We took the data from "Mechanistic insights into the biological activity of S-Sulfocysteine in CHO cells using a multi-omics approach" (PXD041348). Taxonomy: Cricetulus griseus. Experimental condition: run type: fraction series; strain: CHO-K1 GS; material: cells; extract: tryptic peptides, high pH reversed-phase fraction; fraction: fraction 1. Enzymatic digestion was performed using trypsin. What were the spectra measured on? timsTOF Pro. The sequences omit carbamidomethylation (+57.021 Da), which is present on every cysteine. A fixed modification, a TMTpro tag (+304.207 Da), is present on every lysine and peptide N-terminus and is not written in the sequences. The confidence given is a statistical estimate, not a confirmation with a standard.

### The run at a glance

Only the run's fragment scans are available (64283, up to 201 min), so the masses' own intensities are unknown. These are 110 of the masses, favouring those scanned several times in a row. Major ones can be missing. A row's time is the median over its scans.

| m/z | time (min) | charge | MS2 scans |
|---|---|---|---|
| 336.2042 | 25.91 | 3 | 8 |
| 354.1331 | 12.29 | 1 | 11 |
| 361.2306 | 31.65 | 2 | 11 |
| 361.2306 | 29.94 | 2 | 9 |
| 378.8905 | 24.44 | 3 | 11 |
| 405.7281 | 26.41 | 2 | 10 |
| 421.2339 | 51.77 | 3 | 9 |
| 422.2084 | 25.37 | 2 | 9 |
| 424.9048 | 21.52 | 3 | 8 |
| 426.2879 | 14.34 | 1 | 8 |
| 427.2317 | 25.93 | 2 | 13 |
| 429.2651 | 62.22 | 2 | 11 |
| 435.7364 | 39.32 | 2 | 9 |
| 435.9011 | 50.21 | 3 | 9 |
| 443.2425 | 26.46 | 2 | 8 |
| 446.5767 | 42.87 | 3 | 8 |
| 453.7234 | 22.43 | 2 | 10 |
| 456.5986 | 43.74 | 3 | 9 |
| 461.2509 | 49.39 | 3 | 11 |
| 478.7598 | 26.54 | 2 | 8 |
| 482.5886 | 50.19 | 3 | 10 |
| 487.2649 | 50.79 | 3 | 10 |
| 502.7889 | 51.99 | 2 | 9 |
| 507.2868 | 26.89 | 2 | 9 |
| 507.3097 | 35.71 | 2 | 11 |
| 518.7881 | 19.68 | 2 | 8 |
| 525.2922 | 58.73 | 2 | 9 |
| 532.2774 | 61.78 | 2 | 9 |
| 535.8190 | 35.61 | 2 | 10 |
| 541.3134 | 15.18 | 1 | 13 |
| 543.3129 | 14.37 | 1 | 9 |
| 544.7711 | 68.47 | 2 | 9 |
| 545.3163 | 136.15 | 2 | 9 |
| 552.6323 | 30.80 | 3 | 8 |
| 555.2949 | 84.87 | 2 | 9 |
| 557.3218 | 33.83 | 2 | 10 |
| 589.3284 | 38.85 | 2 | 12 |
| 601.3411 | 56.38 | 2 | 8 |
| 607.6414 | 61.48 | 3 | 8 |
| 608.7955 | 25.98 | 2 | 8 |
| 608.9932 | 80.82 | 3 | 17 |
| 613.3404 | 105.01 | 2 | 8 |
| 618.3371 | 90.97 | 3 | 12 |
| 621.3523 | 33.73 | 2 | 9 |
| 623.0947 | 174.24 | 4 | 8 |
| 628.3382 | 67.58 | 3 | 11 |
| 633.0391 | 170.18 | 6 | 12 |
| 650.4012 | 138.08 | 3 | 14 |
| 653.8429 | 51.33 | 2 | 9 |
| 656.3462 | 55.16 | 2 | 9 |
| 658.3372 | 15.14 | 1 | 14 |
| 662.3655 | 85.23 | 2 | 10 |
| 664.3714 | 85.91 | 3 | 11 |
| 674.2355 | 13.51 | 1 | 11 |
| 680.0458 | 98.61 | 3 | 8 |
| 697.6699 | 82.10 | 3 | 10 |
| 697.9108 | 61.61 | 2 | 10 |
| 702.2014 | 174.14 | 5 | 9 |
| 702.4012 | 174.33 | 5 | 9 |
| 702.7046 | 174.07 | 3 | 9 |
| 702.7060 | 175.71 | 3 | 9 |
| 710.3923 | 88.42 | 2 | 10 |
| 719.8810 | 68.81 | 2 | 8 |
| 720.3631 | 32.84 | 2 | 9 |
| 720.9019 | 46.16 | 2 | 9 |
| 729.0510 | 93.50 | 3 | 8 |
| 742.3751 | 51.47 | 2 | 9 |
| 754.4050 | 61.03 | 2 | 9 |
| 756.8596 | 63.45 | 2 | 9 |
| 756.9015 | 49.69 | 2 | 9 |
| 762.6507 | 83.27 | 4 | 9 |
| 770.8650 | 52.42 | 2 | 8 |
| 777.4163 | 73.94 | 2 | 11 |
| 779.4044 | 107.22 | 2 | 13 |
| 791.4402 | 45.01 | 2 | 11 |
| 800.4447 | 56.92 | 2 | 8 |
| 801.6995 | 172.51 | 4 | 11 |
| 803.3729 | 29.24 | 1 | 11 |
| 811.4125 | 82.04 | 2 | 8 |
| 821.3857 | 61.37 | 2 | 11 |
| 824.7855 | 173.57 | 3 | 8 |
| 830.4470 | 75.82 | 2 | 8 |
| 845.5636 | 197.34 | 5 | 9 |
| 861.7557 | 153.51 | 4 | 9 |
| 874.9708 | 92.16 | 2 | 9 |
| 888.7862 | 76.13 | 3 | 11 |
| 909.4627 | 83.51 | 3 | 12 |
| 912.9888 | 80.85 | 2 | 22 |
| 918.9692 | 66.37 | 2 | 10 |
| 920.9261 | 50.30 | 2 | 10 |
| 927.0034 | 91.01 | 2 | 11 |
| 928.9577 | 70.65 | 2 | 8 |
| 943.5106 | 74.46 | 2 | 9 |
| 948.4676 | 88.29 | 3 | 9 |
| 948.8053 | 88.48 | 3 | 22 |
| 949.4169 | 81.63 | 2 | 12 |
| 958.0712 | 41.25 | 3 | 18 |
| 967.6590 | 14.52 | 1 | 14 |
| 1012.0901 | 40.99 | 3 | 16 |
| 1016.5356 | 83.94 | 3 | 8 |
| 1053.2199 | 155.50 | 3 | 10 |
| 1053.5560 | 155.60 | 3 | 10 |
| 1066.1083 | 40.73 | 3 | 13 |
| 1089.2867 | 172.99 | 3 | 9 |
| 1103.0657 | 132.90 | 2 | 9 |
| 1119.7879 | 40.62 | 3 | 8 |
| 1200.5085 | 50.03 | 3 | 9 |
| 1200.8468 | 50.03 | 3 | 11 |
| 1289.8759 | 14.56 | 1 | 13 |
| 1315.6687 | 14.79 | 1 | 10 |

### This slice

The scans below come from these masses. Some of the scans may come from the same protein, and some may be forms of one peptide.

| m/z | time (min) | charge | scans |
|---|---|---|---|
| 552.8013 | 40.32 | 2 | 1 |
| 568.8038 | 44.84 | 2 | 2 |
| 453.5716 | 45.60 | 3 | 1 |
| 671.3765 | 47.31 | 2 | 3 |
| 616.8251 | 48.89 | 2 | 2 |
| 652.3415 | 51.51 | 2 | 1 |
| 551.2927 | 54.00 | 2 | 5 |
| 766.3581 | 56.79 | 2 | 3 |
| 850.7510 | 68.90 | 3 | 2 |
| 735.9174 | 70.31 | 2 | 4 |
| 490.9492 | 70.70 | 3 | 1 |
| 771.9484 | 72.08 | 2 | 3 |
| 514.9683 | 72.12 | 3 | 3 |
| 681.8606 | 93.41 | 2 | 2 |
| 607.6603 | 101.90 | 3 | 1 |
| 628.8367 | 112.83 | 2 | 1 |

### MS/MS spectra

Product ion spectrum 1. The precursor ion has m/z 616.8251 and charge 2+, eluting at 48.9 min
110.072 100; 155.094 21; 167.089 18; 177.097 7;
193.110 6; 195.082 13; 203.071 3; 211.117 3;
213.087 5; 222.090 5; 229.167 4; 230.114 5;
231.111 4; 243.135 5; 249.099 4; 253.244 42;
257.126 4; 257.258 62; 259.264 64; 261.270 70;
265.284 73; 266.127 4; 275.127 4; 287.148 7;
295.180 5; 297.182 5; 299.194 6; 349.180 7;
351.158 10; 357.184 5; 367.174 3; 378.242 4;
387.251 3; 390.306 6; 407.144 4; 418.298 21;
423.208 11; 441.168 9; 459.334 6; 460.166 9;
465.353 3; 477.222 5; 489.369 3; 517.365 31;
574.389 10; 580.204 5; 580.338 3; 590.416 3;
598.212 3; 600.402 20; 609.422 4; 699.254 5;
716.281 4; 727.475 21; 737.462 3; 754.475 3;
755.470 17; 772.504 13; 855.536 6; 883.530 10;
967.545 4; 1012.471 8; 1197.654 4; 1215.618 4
Peak identities:
716.281,y6
418.298,b1
517.365,b2
755.470,b4
378.242,b4^2
883.530,b5
460.166,y4-H2O
598.212,y5-NH3
699.254,y6-NH3
600.402,b3-H2O
737.462,b4-H2O
390.306,a1
489.369,a2
590.416,a3
727.475,a4
855.536,a5
367.174,internal THQ
110.072,immonium H
Peptide call: LVTHQESD
Estimated probability: 0.90

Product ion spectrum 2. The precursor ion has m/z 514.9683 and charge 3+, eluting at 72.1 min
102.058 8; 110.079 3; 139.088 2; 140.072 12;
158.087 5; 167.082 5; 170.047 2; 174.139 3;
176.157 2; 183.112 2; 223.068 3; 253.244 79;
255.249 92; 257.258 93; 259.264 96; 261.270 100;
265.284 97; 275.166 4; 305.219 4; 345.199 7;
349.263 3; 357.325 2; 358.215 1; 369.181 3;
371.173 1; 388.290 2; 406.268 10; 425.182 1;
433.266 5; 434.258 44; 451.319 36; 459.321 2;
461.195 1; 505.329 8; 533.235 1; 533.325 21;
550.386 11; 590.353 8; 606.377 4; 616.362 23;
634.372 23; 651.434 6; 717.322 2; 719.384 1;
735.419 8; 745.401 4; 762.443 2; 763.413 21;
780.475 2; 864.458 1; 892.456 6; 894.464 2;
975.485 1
Peak identities:
451.319,y1
550.386,y2
651.434,y3
780.475,y4
434.258,b1
533.325,b2
634.372,b3
763.413,b4
892.456,b5
616.362,b3-H2O
745.401,b4-H2O
975.485,b6-H2O
505.329,a2
606.377,a3
735.419,a4
864.458,a5
Peptide call: EVTEETVK
Estimated probability: 0.99

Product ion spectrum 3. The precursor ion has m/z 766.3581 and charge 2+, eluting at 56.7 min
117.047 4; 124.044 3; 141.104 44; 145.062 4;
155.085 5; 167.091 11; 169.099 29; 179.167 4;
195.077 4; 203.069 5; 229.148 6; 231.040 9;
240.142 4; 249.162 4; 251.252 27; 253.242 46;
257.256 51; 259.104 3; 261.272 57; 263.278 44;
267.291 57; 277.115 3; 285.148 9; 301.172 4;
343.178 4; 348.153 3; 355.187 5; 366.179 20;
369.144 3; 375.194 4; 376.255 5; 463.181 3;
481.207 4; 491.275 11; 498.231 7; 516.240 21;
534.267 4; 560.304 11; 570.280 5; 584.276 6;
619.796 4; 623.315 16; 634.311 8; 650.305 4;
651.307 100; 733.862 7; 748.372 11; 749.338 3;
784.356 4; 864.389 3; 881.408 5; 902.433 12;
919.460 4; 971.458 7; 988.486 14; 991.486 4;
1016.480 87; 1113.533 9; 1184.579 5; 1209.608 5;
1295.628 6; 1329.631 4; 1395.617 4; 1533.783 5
Peak identities:
277.115,y3
348.153,y4
516.240,y6
784.356,y9
881.408,y10
376.255,b1
491.275,b2
651.307,b3
748.372,b4
902.433,b6
1016.480,b7
1113.533,b8
1184.579,b9
203.069,y2-NH3
259.104,y3-H2O
498.231,y6-H2O
864.389,y10-NH3
623.315,a3
988.486,a7
366.179,internal PPGN
534.267,internal PPGNPA
Peptide call: ADCPPGNPAAGSN
Estimated probability: 0.99

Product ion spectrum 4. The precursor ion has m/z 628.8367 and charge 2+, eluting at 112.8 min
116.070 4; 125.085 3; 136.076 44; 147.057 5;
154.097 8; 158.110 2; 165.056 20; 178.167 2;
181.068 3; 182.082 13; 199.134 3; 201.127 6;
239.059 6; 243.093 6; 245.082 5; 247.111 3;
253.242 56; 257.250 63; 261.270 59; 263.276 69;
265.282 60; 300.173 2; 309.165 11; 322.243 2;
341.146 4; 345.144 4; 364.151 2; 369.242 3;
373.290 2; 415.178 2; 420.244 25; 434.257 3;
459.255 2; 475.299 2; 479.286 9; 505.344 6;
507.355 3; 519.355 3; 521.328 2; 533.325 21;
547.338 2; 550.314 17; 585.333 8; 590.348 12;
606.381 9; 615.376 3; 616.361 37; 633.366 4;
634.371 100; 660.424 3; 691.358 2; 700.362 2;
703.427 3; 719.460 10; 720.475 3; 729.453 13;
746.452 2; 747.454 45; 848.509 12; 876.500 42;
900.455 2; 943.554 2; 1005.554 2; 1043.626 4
Peak identities:
182.082,y1
420.244,b1
533.325,b2
634.371,b3
747.454,b4
876.500,b5
364.151,y3-NH3
616.361,b3-H2O
729.453,b4-H2O
606.381,a3
719.460,a4
848.509,a5
136.076,immonium Y
Peptide call: DLTLEQAY
Estimated probability: 0.98

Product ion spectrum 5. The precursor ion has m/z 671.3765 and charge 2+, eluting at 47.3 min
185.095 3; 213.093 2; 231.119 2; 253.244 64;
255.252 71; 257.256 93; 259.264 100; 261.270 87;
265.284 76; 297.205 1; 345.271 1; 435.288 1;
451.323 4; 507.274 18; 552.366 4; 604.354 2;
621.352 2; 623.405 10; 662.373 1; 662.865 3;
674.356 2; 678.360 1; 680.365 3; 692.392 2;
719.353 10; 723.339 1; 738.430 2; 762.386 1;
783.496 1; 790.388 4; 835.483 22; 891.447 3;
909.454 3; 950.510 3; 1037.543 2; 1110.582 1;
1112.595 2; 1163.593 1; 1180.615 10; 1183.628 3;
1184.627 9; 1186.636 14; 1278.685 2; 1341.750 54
Peak identities:
451.323,y1
552.366,y2
623.405,y3
738.430,y4
835.483,y5
950.510,y6
507.274,b2
719.353,b4
790.388,b5
891.447,b6
662.373,p-H2O^2
662.865,p-NH3^2
1341.750,p
Peptide call: SDPDATK
Estimated probability: 0.90

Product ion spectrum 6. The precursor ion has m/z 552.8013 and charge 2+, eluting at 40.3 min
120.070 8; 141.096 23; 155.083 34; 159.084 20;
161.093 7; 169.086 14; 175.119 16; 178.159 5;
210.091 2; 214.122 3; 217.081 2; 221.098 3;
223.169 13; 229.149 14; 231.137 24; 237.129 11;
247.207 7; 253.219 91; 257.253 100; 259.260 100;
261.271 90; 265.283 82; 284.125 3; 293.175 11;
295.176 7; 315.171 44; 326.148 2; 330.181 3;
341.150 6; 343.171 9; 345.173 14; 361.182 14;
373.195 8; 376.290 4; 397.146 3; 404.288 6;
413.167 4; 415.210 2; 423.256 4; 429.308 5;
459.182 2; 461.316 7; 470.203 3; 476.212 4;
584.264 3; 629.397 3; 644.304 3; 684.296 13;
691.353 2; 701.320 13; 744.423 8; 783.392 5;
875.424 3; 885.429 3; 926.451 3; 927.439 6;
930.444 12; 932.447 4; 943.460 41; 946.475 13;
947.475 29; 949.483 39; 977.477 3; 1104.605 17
Peak identities:
175.119,y1
361.182,y3
476.212,y4
644.304,y6
701.320,y7
404.288,b1
629.397,b4
744.423,b5
343.171,y3-H2O
459.182,y4-NH3
684.296,y7-NH3
376.290,a1
1104.605,p
Peptide call: VGPADEGR
Estimated probability: 0.70
Alternatives: something else (confidence 0.30)

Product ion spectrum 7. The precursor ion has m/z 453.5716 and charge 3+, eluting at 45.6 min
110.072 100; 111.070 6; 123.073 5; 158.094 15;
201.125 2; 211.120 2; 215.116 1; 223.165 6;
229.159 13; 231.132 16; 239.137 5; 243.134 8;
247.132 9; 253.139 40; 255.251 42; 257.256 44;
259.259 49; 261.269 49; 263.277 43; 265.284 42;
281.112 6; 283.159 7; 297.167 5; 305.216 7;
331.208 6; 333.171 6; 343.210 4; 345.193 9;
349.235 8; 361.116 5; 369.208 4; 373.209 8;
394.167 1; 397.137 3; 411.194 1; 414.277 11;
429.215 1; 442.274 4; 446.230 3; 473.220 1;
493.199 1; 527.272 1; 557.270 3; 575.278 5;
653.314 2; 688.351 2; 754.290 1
Peak identities:
331.208,y3
446.230,y4
575.278,y5
688.351,y6
442.274,b1
158.094,y1-NH3
215.116,y2-NH3
429.215,y4-NH3
557.270,y5-H2O
414.277,a1
110.072,immonium H
305.216,intact tag
Peptide call: HNDLEDVGR
Estimated probability: 0.99

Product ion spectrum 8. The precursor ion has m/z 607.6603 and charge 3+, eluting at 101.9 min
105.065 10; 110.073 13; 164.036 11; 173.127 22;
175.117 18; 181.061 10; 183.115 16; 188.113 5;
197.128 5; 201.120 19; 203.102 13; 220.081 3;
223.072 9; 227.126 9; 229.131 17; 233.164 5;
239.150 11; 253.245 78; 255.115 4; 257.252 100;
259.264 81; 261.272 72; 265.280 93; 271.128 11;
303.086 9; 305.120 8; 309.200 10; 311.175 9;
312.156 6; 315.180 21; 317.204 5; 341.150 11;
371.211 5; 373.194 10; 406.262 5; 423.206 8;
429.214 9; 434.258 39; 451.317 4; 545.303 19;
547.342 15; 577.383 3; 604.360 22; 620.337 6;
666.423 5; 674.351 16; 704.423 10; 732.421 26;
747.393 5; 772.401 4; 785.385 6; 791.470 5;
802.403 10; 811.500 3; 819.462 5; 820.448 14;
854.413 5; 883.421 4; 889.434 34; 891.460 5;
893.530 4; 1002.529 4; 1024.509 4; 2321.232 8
Peak identities:
175.117,y1
545.303,y5
674.351,y6
802.403,y7
889.434,y8
1002.529,y9
434.258,b1
547.342,b2
604.360,b3
732.421,b4
819.462,b5
229.131,y2-NH3
429.214,y4-NH3
785.385,y7-NH3
406.262,a1
704.423,a4
Peptide call: ELGQSLSQEVEAAR
Estimated probability: 0.99

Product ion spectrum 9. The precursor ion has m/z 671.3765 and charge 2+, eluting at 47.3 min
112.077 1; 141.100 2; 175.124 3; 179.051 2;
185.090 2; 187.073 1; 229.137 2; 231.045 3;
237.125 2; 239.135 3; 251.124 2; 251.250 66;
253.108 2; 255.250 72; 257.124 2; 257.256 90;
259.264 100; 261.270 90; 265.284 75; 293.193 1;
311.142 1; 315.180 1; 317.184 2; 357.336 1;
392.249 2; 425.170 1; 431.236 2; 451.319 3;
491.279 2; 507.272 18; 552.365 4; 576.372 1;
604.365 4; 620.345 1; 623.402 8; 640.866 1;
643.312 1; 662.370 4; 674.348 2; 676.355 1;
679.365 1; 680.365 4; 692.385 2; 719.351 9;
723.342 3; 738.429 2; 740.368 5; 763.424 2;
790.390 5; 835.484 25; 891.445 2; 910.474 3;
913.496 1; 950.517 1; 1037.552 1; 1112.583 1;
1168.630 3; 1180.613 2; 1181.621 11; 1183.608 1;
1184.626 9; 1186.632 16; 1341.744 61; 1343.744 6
The same precursor as scan 5 and at about the same time. Recurring here: that scan's b5, b6, y1, y2, y3, y4, y5 and y6.
Peak identities:
451.319,y1
552.365,y2
623.402,y3
738.429,y4
835.484,y5
950.517,y6
392.249,b1
507.272,b2
719.351,b4
790.390,b5
891.445,b6
662.370,p-H2O^2
1341.744,p
Peptide call: SDPDATK
Estimated probability: 0.90

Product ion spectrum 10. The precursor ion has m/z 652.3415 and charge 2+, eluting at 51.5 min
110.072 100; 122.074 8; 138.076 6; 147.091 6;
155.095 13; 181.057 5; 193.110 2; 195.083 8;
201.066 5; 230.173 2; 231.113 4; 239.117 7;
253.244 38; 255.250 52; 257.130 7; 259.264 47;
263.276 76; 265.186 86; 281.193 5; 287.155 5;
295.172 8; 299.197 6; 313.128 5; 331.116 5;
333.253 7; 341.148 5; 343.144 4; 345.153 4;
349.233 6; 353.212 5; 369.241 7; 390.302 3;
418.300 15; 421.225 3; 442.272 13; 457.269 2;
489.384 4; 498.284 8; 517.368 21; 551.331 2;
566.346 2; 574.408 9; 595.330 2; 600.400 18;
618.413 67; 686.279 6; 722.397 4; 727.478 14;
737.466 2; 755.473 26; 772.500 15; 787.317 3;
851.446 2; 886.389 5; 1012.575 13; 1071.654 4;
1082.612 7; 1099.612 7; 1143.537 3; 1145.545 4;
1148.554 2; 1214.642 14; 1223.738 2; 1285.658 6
Against scan 1, this peptide measures about 71.03 Da heavier. The peaks in common include that scan's b1, b2 and b4. Shifted by that mass: that scan's y6 to 787.317 (y7 here).
Peak identities:
686.279,y6
787.317,y7
886.389,y8
418.300,b1
517.368,b2
618.413,b3
755.473,b4
442.272,b5^2
1012.575,b6
1099.612,b7
1214.642,b8
600.400,b3-H2O
737.466,b4-H2O
369.241,b4-H2O^2
498.284,b6-NH3^2
390.302,a1
727.478,a4
110.072,immonium H
Peptide call: LVTHQESDA
Estimated probability: 0.99

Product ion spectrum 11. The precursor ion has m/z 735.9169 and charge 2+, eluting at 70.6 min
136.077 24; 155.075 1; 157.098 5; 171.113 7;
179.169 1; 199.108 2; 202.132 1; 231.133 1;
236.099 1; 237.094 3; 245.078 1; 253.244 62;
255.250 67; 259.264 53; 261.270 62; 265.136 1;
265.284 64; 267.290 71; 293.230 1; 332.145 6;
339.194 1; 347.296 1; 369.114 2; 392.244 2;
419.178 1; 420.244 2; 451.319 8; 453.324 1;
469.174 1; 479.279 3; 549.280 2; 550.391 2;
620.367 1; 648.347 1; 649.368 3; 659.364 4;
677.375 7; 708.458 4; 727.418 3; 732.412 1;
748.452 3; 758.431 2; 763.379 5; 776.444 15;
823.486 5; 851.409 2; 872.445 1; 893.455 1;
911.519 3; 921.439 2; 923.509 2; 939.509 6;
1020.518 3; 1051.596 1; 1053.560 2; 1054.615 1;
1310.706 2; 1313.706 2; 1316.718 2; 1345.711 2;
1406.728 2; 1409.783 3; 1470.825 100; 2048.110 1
Peak identities:
451.319,y1
550.391,y2
708.458,y4
823.486,y5
1051.596,y7
420.244,b1
549.280,b2
648.347,b3
763.379,b4
921.439,b6
1020.518,b7
392.244,a1
620.367,a3
893.455,a6
727.418,p-NH3^2
1470.825,p
Peptide call: DEVDSAVK
Estimated probability: 0.90

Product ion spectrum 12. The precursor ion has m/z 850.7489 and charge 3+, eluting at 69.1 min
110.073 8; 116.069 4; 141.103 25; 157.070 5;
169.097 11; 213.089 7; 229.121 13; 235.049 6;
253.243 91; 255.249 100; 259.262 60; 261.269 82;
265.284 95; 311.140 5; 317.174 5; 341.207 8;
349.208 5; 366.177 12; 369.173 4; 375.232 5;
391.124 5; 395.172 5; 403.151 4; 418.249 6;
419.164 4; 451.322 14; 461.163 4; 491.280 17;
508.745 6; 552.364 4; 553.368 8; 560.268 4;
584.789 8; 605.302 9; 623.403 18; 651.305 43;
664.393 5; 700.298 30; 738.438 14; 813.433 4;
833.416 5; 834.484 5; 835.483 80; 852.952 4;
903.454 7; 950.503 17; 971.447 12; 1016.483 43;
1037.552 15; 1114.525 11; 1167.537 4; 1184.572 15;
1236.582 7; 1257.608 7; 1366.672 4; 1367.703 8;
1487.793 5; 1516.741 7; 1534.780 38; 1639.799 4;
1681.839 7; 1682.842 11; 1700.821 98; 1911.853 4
Relative to scan 3, the neutral mass is about 1018.52 Da heavier. Shared peaks include scan 3's b2, b3, b7 and b9. Shifted by that mass: that scan's y4 to 1366.672 (y11 here), y6 to 1534.780 (y13 here).
Peak identities:
451.322,y1
552.364,y2
623.403,y3
738.438,y4
835.483,y5
418.249,y5^2
950.503,y6
1037.552,y7
1366.672,y11
1534.780,y13
491.280,b2
651.305,b3
1016.483,b7
1184.572,b9
1516.741,y13-H2O
1167.537,b9-NH3
366.177,internal PPGN
Peptide call: ADCPPGNPAAGSNSDPDATK
Estimated probability: 0.99

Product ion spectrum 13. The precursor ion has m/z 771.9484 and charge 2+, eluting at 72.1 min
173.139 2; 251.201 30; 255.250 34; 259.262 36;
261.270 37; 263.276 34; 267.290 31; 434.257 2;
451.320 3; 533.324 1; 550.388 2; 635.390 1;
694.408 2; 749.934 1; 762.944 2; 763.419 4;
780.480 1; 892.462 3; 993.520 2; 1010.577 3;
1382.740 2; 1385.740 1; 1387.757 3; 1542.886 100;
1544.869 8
Same neutral mass as scan 2, at another charge and at about the same time. Shared peaks include scan 2's b1, b2, b4, b5, y1, y2 and y4.
Peak identities:
451.320,y1
550.388,y2
780.480,y4
1010.577,y6
434.257,b1
533.324,b2
763.419,b4
892.462,b5
993.520,b6
762.944,p-H2O^2
1542.886,p
Peptide call: EVTEETVK
Estimated probability: 0.90

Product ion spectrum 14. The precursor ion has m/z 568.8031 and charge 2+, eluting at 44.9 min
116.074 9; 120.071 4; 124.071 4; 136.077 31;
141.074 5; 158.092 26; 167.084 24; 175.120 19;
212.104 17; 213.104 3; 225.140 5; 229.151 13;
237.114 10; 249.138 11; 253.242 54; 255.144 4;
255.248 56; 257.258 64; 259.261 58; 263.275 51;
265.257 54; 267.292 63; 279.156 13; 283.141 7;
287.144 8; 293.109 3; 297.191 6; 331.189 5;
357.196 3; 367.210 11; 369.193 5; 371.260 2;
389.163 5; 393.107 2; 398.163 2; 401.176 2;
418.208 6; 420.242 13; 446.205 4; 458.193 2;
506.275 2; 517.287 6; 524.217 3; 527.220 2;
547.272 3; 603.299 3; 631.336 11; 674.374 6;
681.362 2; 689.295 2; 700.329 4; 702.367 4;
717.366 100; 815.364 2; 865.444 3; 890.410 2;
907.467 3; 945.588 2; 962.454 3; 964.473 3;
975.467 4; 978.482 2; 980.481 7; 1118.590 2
Peak identities:
175.120,y1
506.275,y4
717.366,y6
420.242,b1
517.287,b2
631.336,b3
702.367,b4
865.444,b5
158.092,y1-NH3
255.144,y2-NH3
418.208,y3-NH3
603.299,y5-NH3
700.329,y6-NH3
283.141,internal PNA
446.205,internal PNAY
136.077,immonium Y
Peptide call: DPNAYPR
Estimated probability: 0.99

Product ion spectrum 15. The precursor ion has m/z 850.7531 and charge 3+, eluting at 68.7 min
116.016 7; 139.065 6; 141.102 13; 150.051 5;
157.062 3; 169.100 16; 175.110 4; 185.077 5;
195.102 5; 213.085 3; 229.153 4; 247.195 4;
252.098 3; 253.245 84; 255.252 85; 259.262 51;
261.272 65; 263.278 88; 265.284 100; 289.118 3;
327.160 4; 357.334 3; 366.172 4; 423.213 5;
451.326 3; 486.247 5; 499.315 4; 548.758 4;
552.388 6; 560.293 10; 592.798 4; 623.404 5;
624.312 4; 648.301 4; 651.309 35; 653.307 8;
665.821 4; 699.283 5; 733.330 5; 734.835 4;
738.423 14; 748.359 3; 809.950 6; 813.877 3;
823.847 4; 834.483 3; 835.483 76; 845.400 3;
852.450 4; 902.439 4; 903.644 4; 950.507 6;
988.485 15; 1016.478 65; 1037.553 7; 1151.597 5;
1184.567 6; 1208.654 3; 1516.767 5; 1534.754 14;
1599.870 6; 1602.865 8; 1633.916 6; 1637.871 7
Same precursor as scan 12 and at about the same time. The peaks in common include that scan's b9, y1, y3, y4, y5, y6, y7 and y13.
Peak identities:
451.326,y1
623.404,y3
738.423,y4
835.483,y5
950.507,y6
1037.553,y7
1151.597,y8
1534.754,y13
651.309,b3
748.359,b4
845.400,b5
902.439,b6
1016.478,b7
1184.567,b9
1516.767,y13-H2O
988.485,a7
Peptide call: ADCPPGNPAAGSNSDPDATK
Estimated probability: 0.99

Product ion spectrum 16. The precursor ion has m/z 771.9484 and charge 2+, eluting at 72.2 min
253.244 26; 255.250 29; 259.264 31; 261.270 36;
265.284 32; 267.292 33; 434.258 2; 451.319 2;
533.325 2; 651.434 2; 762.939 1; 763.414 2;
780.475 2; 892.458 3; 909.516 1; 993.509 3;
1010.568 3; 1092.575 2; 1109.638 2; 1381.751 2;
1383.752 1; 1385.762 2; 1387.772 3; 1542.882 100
The same precursor as scan 13 and at about the same time. The peaks in common include scan 13's b1, b2, b4, b5, b6, y1, y4 and y6.
Peak identities:
451.319,y1
651.434,y3
780.475,y4
909.516,y5
1010.568,y6
1109.638,y7
434.258,b1
533.325,b2
763.414,b4
892.458,b5
993.509,b6
1092.575,b7
762.939,p-H2O^2
1542.882,p
Peptide call: EVTEETVK
Estimated probability: 0.90

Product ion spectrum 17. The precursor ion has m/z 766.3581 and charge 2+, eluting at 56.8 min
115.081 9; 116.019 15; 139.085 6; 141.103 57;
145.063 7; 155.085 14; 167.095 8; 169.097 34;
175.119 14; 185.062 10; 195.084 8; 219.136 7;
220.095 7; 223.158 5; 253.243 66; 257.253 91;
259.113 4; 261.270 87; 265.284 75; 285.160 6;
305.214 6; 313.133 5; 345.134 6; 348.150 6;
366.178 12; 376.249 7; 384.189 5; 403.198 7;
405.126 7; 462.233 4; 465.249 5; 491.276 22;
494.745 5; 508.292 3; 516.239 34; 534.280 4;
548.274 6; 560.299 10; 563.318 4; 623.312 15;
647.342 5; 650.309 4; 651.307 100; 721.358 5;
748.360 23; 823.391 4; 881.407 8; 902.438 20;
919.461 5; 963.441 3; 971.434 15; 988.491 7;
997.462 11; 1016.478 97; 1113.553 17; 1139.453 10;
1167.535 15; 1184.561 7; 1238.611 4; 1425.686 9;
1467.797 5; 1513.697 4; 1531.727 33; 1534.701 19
The same precursor as scan 3 and at about the same time. The peaks in common include that scan's b3, b4, b6, b7, b9, y4, y6 and y10.
Peak identities:
220.095,y2
348.150,y4
516.239,y6
881.407,y10
376.249,b1
491.276,b2
651.307,b3
748.360,b4
902.438,b6
1016.478,b7
1184.561,b9
1139.453,y12-NH3
1167.535,b9-NH3
623.312,a3
366.178,internal PPGN
384.189,internal PAAGS
305.214,intact tag
Peptide call: ADCPPGNPAAGSN
Estimated probability: 0.99

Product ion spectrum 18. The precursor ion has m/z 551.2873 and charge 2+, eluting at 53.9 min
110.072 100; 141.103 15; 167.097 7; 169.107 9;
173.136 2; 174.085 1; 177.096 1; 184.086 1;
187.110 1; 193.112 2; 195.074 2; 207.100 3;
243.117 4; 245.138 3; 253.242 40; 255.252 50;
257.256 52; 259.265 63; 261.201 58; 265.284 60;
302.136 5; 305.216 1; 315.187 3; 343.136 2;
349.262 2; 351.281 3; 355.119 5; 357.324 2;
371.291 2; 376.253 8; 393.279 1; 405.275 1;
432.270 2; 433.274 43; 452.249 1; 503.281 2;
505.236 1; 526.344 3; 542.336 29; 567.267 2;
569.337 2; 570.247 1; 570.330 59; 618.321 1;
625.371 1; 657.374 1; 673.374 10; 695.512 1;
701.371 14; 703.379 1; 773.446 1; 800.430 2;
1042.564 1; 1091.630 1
Peak identities:
302.136,y3
376.253,b1
433.274,b2
570.330,b3
701.371,b4
800.430,b5
405.275,a2
542.336,a3
673.374,a4
110.072,immonium H
305.216,intact tag
Peptide call: AGHMVPAD
Estimated probability: 0.90

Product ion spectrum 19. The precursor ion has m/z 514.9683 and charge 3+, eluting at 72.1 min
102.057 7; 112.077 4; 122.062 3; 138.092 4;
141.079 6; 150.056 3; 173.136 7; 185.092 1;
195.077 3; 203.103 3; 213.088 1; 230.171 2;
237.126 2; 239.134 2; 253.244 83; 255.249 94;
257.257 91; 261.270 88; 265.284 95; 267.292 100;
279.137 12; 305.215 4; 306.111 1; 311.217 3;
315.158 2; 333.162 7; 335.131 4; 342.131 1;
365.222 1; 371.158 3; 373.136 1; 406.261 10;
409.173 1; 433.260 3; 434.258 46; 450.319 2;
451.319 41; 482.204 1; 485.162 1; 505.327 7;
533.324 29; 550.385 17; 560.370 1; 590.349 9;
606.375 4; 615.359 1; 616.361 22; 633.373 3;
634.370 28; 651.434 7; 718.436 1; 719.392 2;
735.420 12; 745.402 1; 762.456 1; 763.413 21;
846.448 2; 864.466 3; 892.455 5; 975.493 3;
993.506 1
The same precursor as scan 2 and at about the same time. Shared peaks include that scan's b1, b2, b3, b4, b5, y1, y2 and y3.
Peak identities:
451.319,y1
550.385,y2
651.434,y3
434.258,b1
533.324,b2
634.370,b3
763.413,b4
892.455,b5
993.506,b6
616.361,b3-H2O
745.402,b4-H2O
975.493,b6-H2O
406.261,a1
505.327,a2
606.375,a3
735.420,a4
864.466,a5
305.215,intact tag
Peptide call: EVTEETVK
Estimated probability: 0.99

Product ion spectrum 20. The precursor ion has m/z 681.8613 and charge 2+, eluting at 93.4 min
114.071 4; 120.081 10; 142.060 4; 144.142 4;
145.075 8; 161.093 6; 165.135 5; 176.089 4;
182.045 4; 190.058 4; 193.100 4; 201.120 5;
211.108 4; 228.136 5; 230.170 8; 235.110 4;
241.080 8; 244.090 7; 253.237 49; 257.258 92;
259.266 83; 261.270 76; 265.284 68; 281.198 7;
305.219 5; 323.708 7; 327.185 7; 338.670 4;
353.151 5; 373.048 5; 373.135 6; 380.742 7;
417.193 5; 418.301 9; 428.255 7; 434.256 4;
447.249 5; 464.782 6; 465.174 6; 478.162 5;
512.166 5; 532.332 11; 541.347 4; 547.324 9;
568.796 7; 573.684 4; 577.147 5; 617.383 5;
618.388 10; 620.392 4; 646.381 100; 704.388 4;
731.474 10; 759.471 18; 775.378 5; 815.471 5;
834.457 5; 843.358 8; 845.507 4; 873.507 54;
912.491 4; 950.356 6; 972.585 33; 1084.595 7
Peak identities:
418.301,b1
532.332,b2
646.381,b3
759.471,b4
873.507,b5
972.585,b6
244.090,y2-H2O
373.135,y3-H2O
1084.595,b7-NH3
618.388,a3
731.474,a4
Peptide call: INNLNVEEN
Estimated probability: 0.95

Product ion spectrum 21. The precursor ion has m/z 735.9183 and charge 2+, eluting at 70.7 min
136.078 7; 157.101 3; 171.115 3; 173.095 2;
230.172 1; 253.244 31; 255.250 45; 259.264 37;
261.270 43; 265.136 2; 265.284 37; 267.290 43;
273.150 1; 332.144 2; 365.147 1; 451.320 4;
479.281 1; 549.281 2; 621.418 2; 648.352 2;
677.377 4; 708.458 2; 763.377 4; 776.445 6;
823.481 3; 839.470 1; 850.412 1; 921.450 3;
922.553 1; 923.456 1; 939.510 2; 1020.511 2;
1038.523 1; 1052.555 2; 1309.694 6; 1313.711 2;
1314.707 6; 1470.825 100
Same precursor as scan 11 and at about the same time. The peaks in common include that scan's b2, b3, b4, b6, b7, y1, y4 and y5.
Peak identities:
451.320,y1
621.418,y3
708.458,y4
823.481,y5
922.553,y6
549.281,b2
648.352,b3
763.377,b4
850.412,b5
921.450,b6
1020.511,b7
1470.825,p
Peptide call: DEVDSAVK
Estimated probability: 0.90

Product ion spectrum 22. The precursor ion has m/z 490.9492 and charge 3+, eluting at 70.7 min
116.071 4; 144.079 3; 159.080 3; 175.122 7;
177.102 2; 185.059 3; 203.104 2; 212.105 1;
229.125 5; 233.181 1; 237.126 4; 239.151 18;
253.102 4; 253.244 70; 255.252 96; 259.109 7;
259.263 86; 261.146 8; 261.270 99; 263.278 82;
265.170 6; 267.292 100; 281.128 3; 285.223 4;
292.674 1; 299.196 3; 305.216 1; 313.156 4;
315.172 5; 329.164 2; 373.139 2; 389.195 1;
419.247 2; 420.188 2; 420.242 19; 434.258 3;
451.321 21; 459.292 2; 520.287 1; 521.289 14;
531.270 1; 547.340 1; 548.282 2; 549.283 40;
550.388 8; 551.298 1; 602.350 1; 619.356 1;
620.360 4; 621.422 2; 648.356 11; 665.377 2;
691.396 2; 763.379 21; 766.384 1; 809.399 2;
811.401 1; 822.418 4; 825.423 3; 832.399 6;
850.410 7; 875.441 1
Same neutral mass as scan 21, in a different charge state and at about the same time. The peaks in common include that scan's b2, b3, b4, b5, y1 and y3.
Peak identities:
451.321,y1
550.388,y2
621.422,y3
420.242,b1
549.283,b2
648.356,b3
763.379,b4
850.410,b5
531.270,b2-H2O
832.399,b5-H2O
521.289,a2
620.360,a3
822.418,a5
305.216,intact tag
Peptide call: DEVDSAVK
Estimated probability: 0.99

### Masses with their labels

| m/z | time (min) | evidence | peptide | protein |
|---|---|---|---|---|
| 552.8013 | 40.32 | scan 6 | VGPADEGR (uncertain) | AARS, if the peptide is right |
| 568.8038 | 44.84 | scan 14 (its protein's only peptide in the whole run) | DPNAYPR | Clns1a (rests on one peptide) |
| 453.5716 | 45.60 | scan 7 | HNDLEDVGR | AARS |
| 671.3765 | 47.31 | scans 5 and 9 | SDPDATK | Wars1 |
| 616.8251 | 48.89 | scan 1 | LVTHQESD | Scpep1 |
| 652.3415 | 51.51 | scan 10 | LVTHQESDA | Scpep1 |
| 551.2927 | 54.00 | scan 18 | AGHMVPAD | Scpep1 |
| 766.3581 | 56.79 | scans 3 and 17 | ADCPPGNPAAGSN | Wars1 |
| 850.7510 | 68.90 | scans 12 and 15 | ADCPPGNPAAGSNSDPDATK | Wars1 |
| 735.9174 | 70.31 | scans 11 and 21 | DEVDSAVK | Wars1 |
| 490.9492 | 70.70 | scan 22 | DEVDSAVK | Wars1 |
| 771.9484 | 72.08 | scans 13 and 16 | EVTEETVK | Wars1 |
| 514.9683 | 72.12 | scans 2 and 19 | EVTEETVK | Wars1 |
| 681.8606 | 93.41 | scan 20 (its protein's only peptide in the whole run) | INNLNVEEN | Maged1 (rests on one peptide) |
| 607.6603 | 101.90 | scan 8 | ELGQSLSQEVEAAR | AARS |
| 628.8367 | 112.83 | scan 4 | DLTLEQAY | Wars1 |

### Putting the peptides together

- Scans 1, 10 and 18: 3 peptides of Carboxypeptidase (Scpep1, G3H1D5). These scans cover residues 429-436 and 447-455 of its 455 residues.
- Scans 2, 3, 4, 5, 9, 11, 12, 13, 15, 16, 17, 19, 21 and 22: 6 peptides of Tryptophan--tRNA ligase, cytoplasmic (Wars1, A0A8C2MNR7). These scans cover residues 38-45, 64-83, 209-216 and 455-462 of its 481 residues.
- Scans 7 and 8: 2 peptides of Alanine--tRNA ligase (AARS, A0A8C2LLN4). These scans cover residues 110-118 and 786-799 of its 980 residues. Scan 6 may belong here too.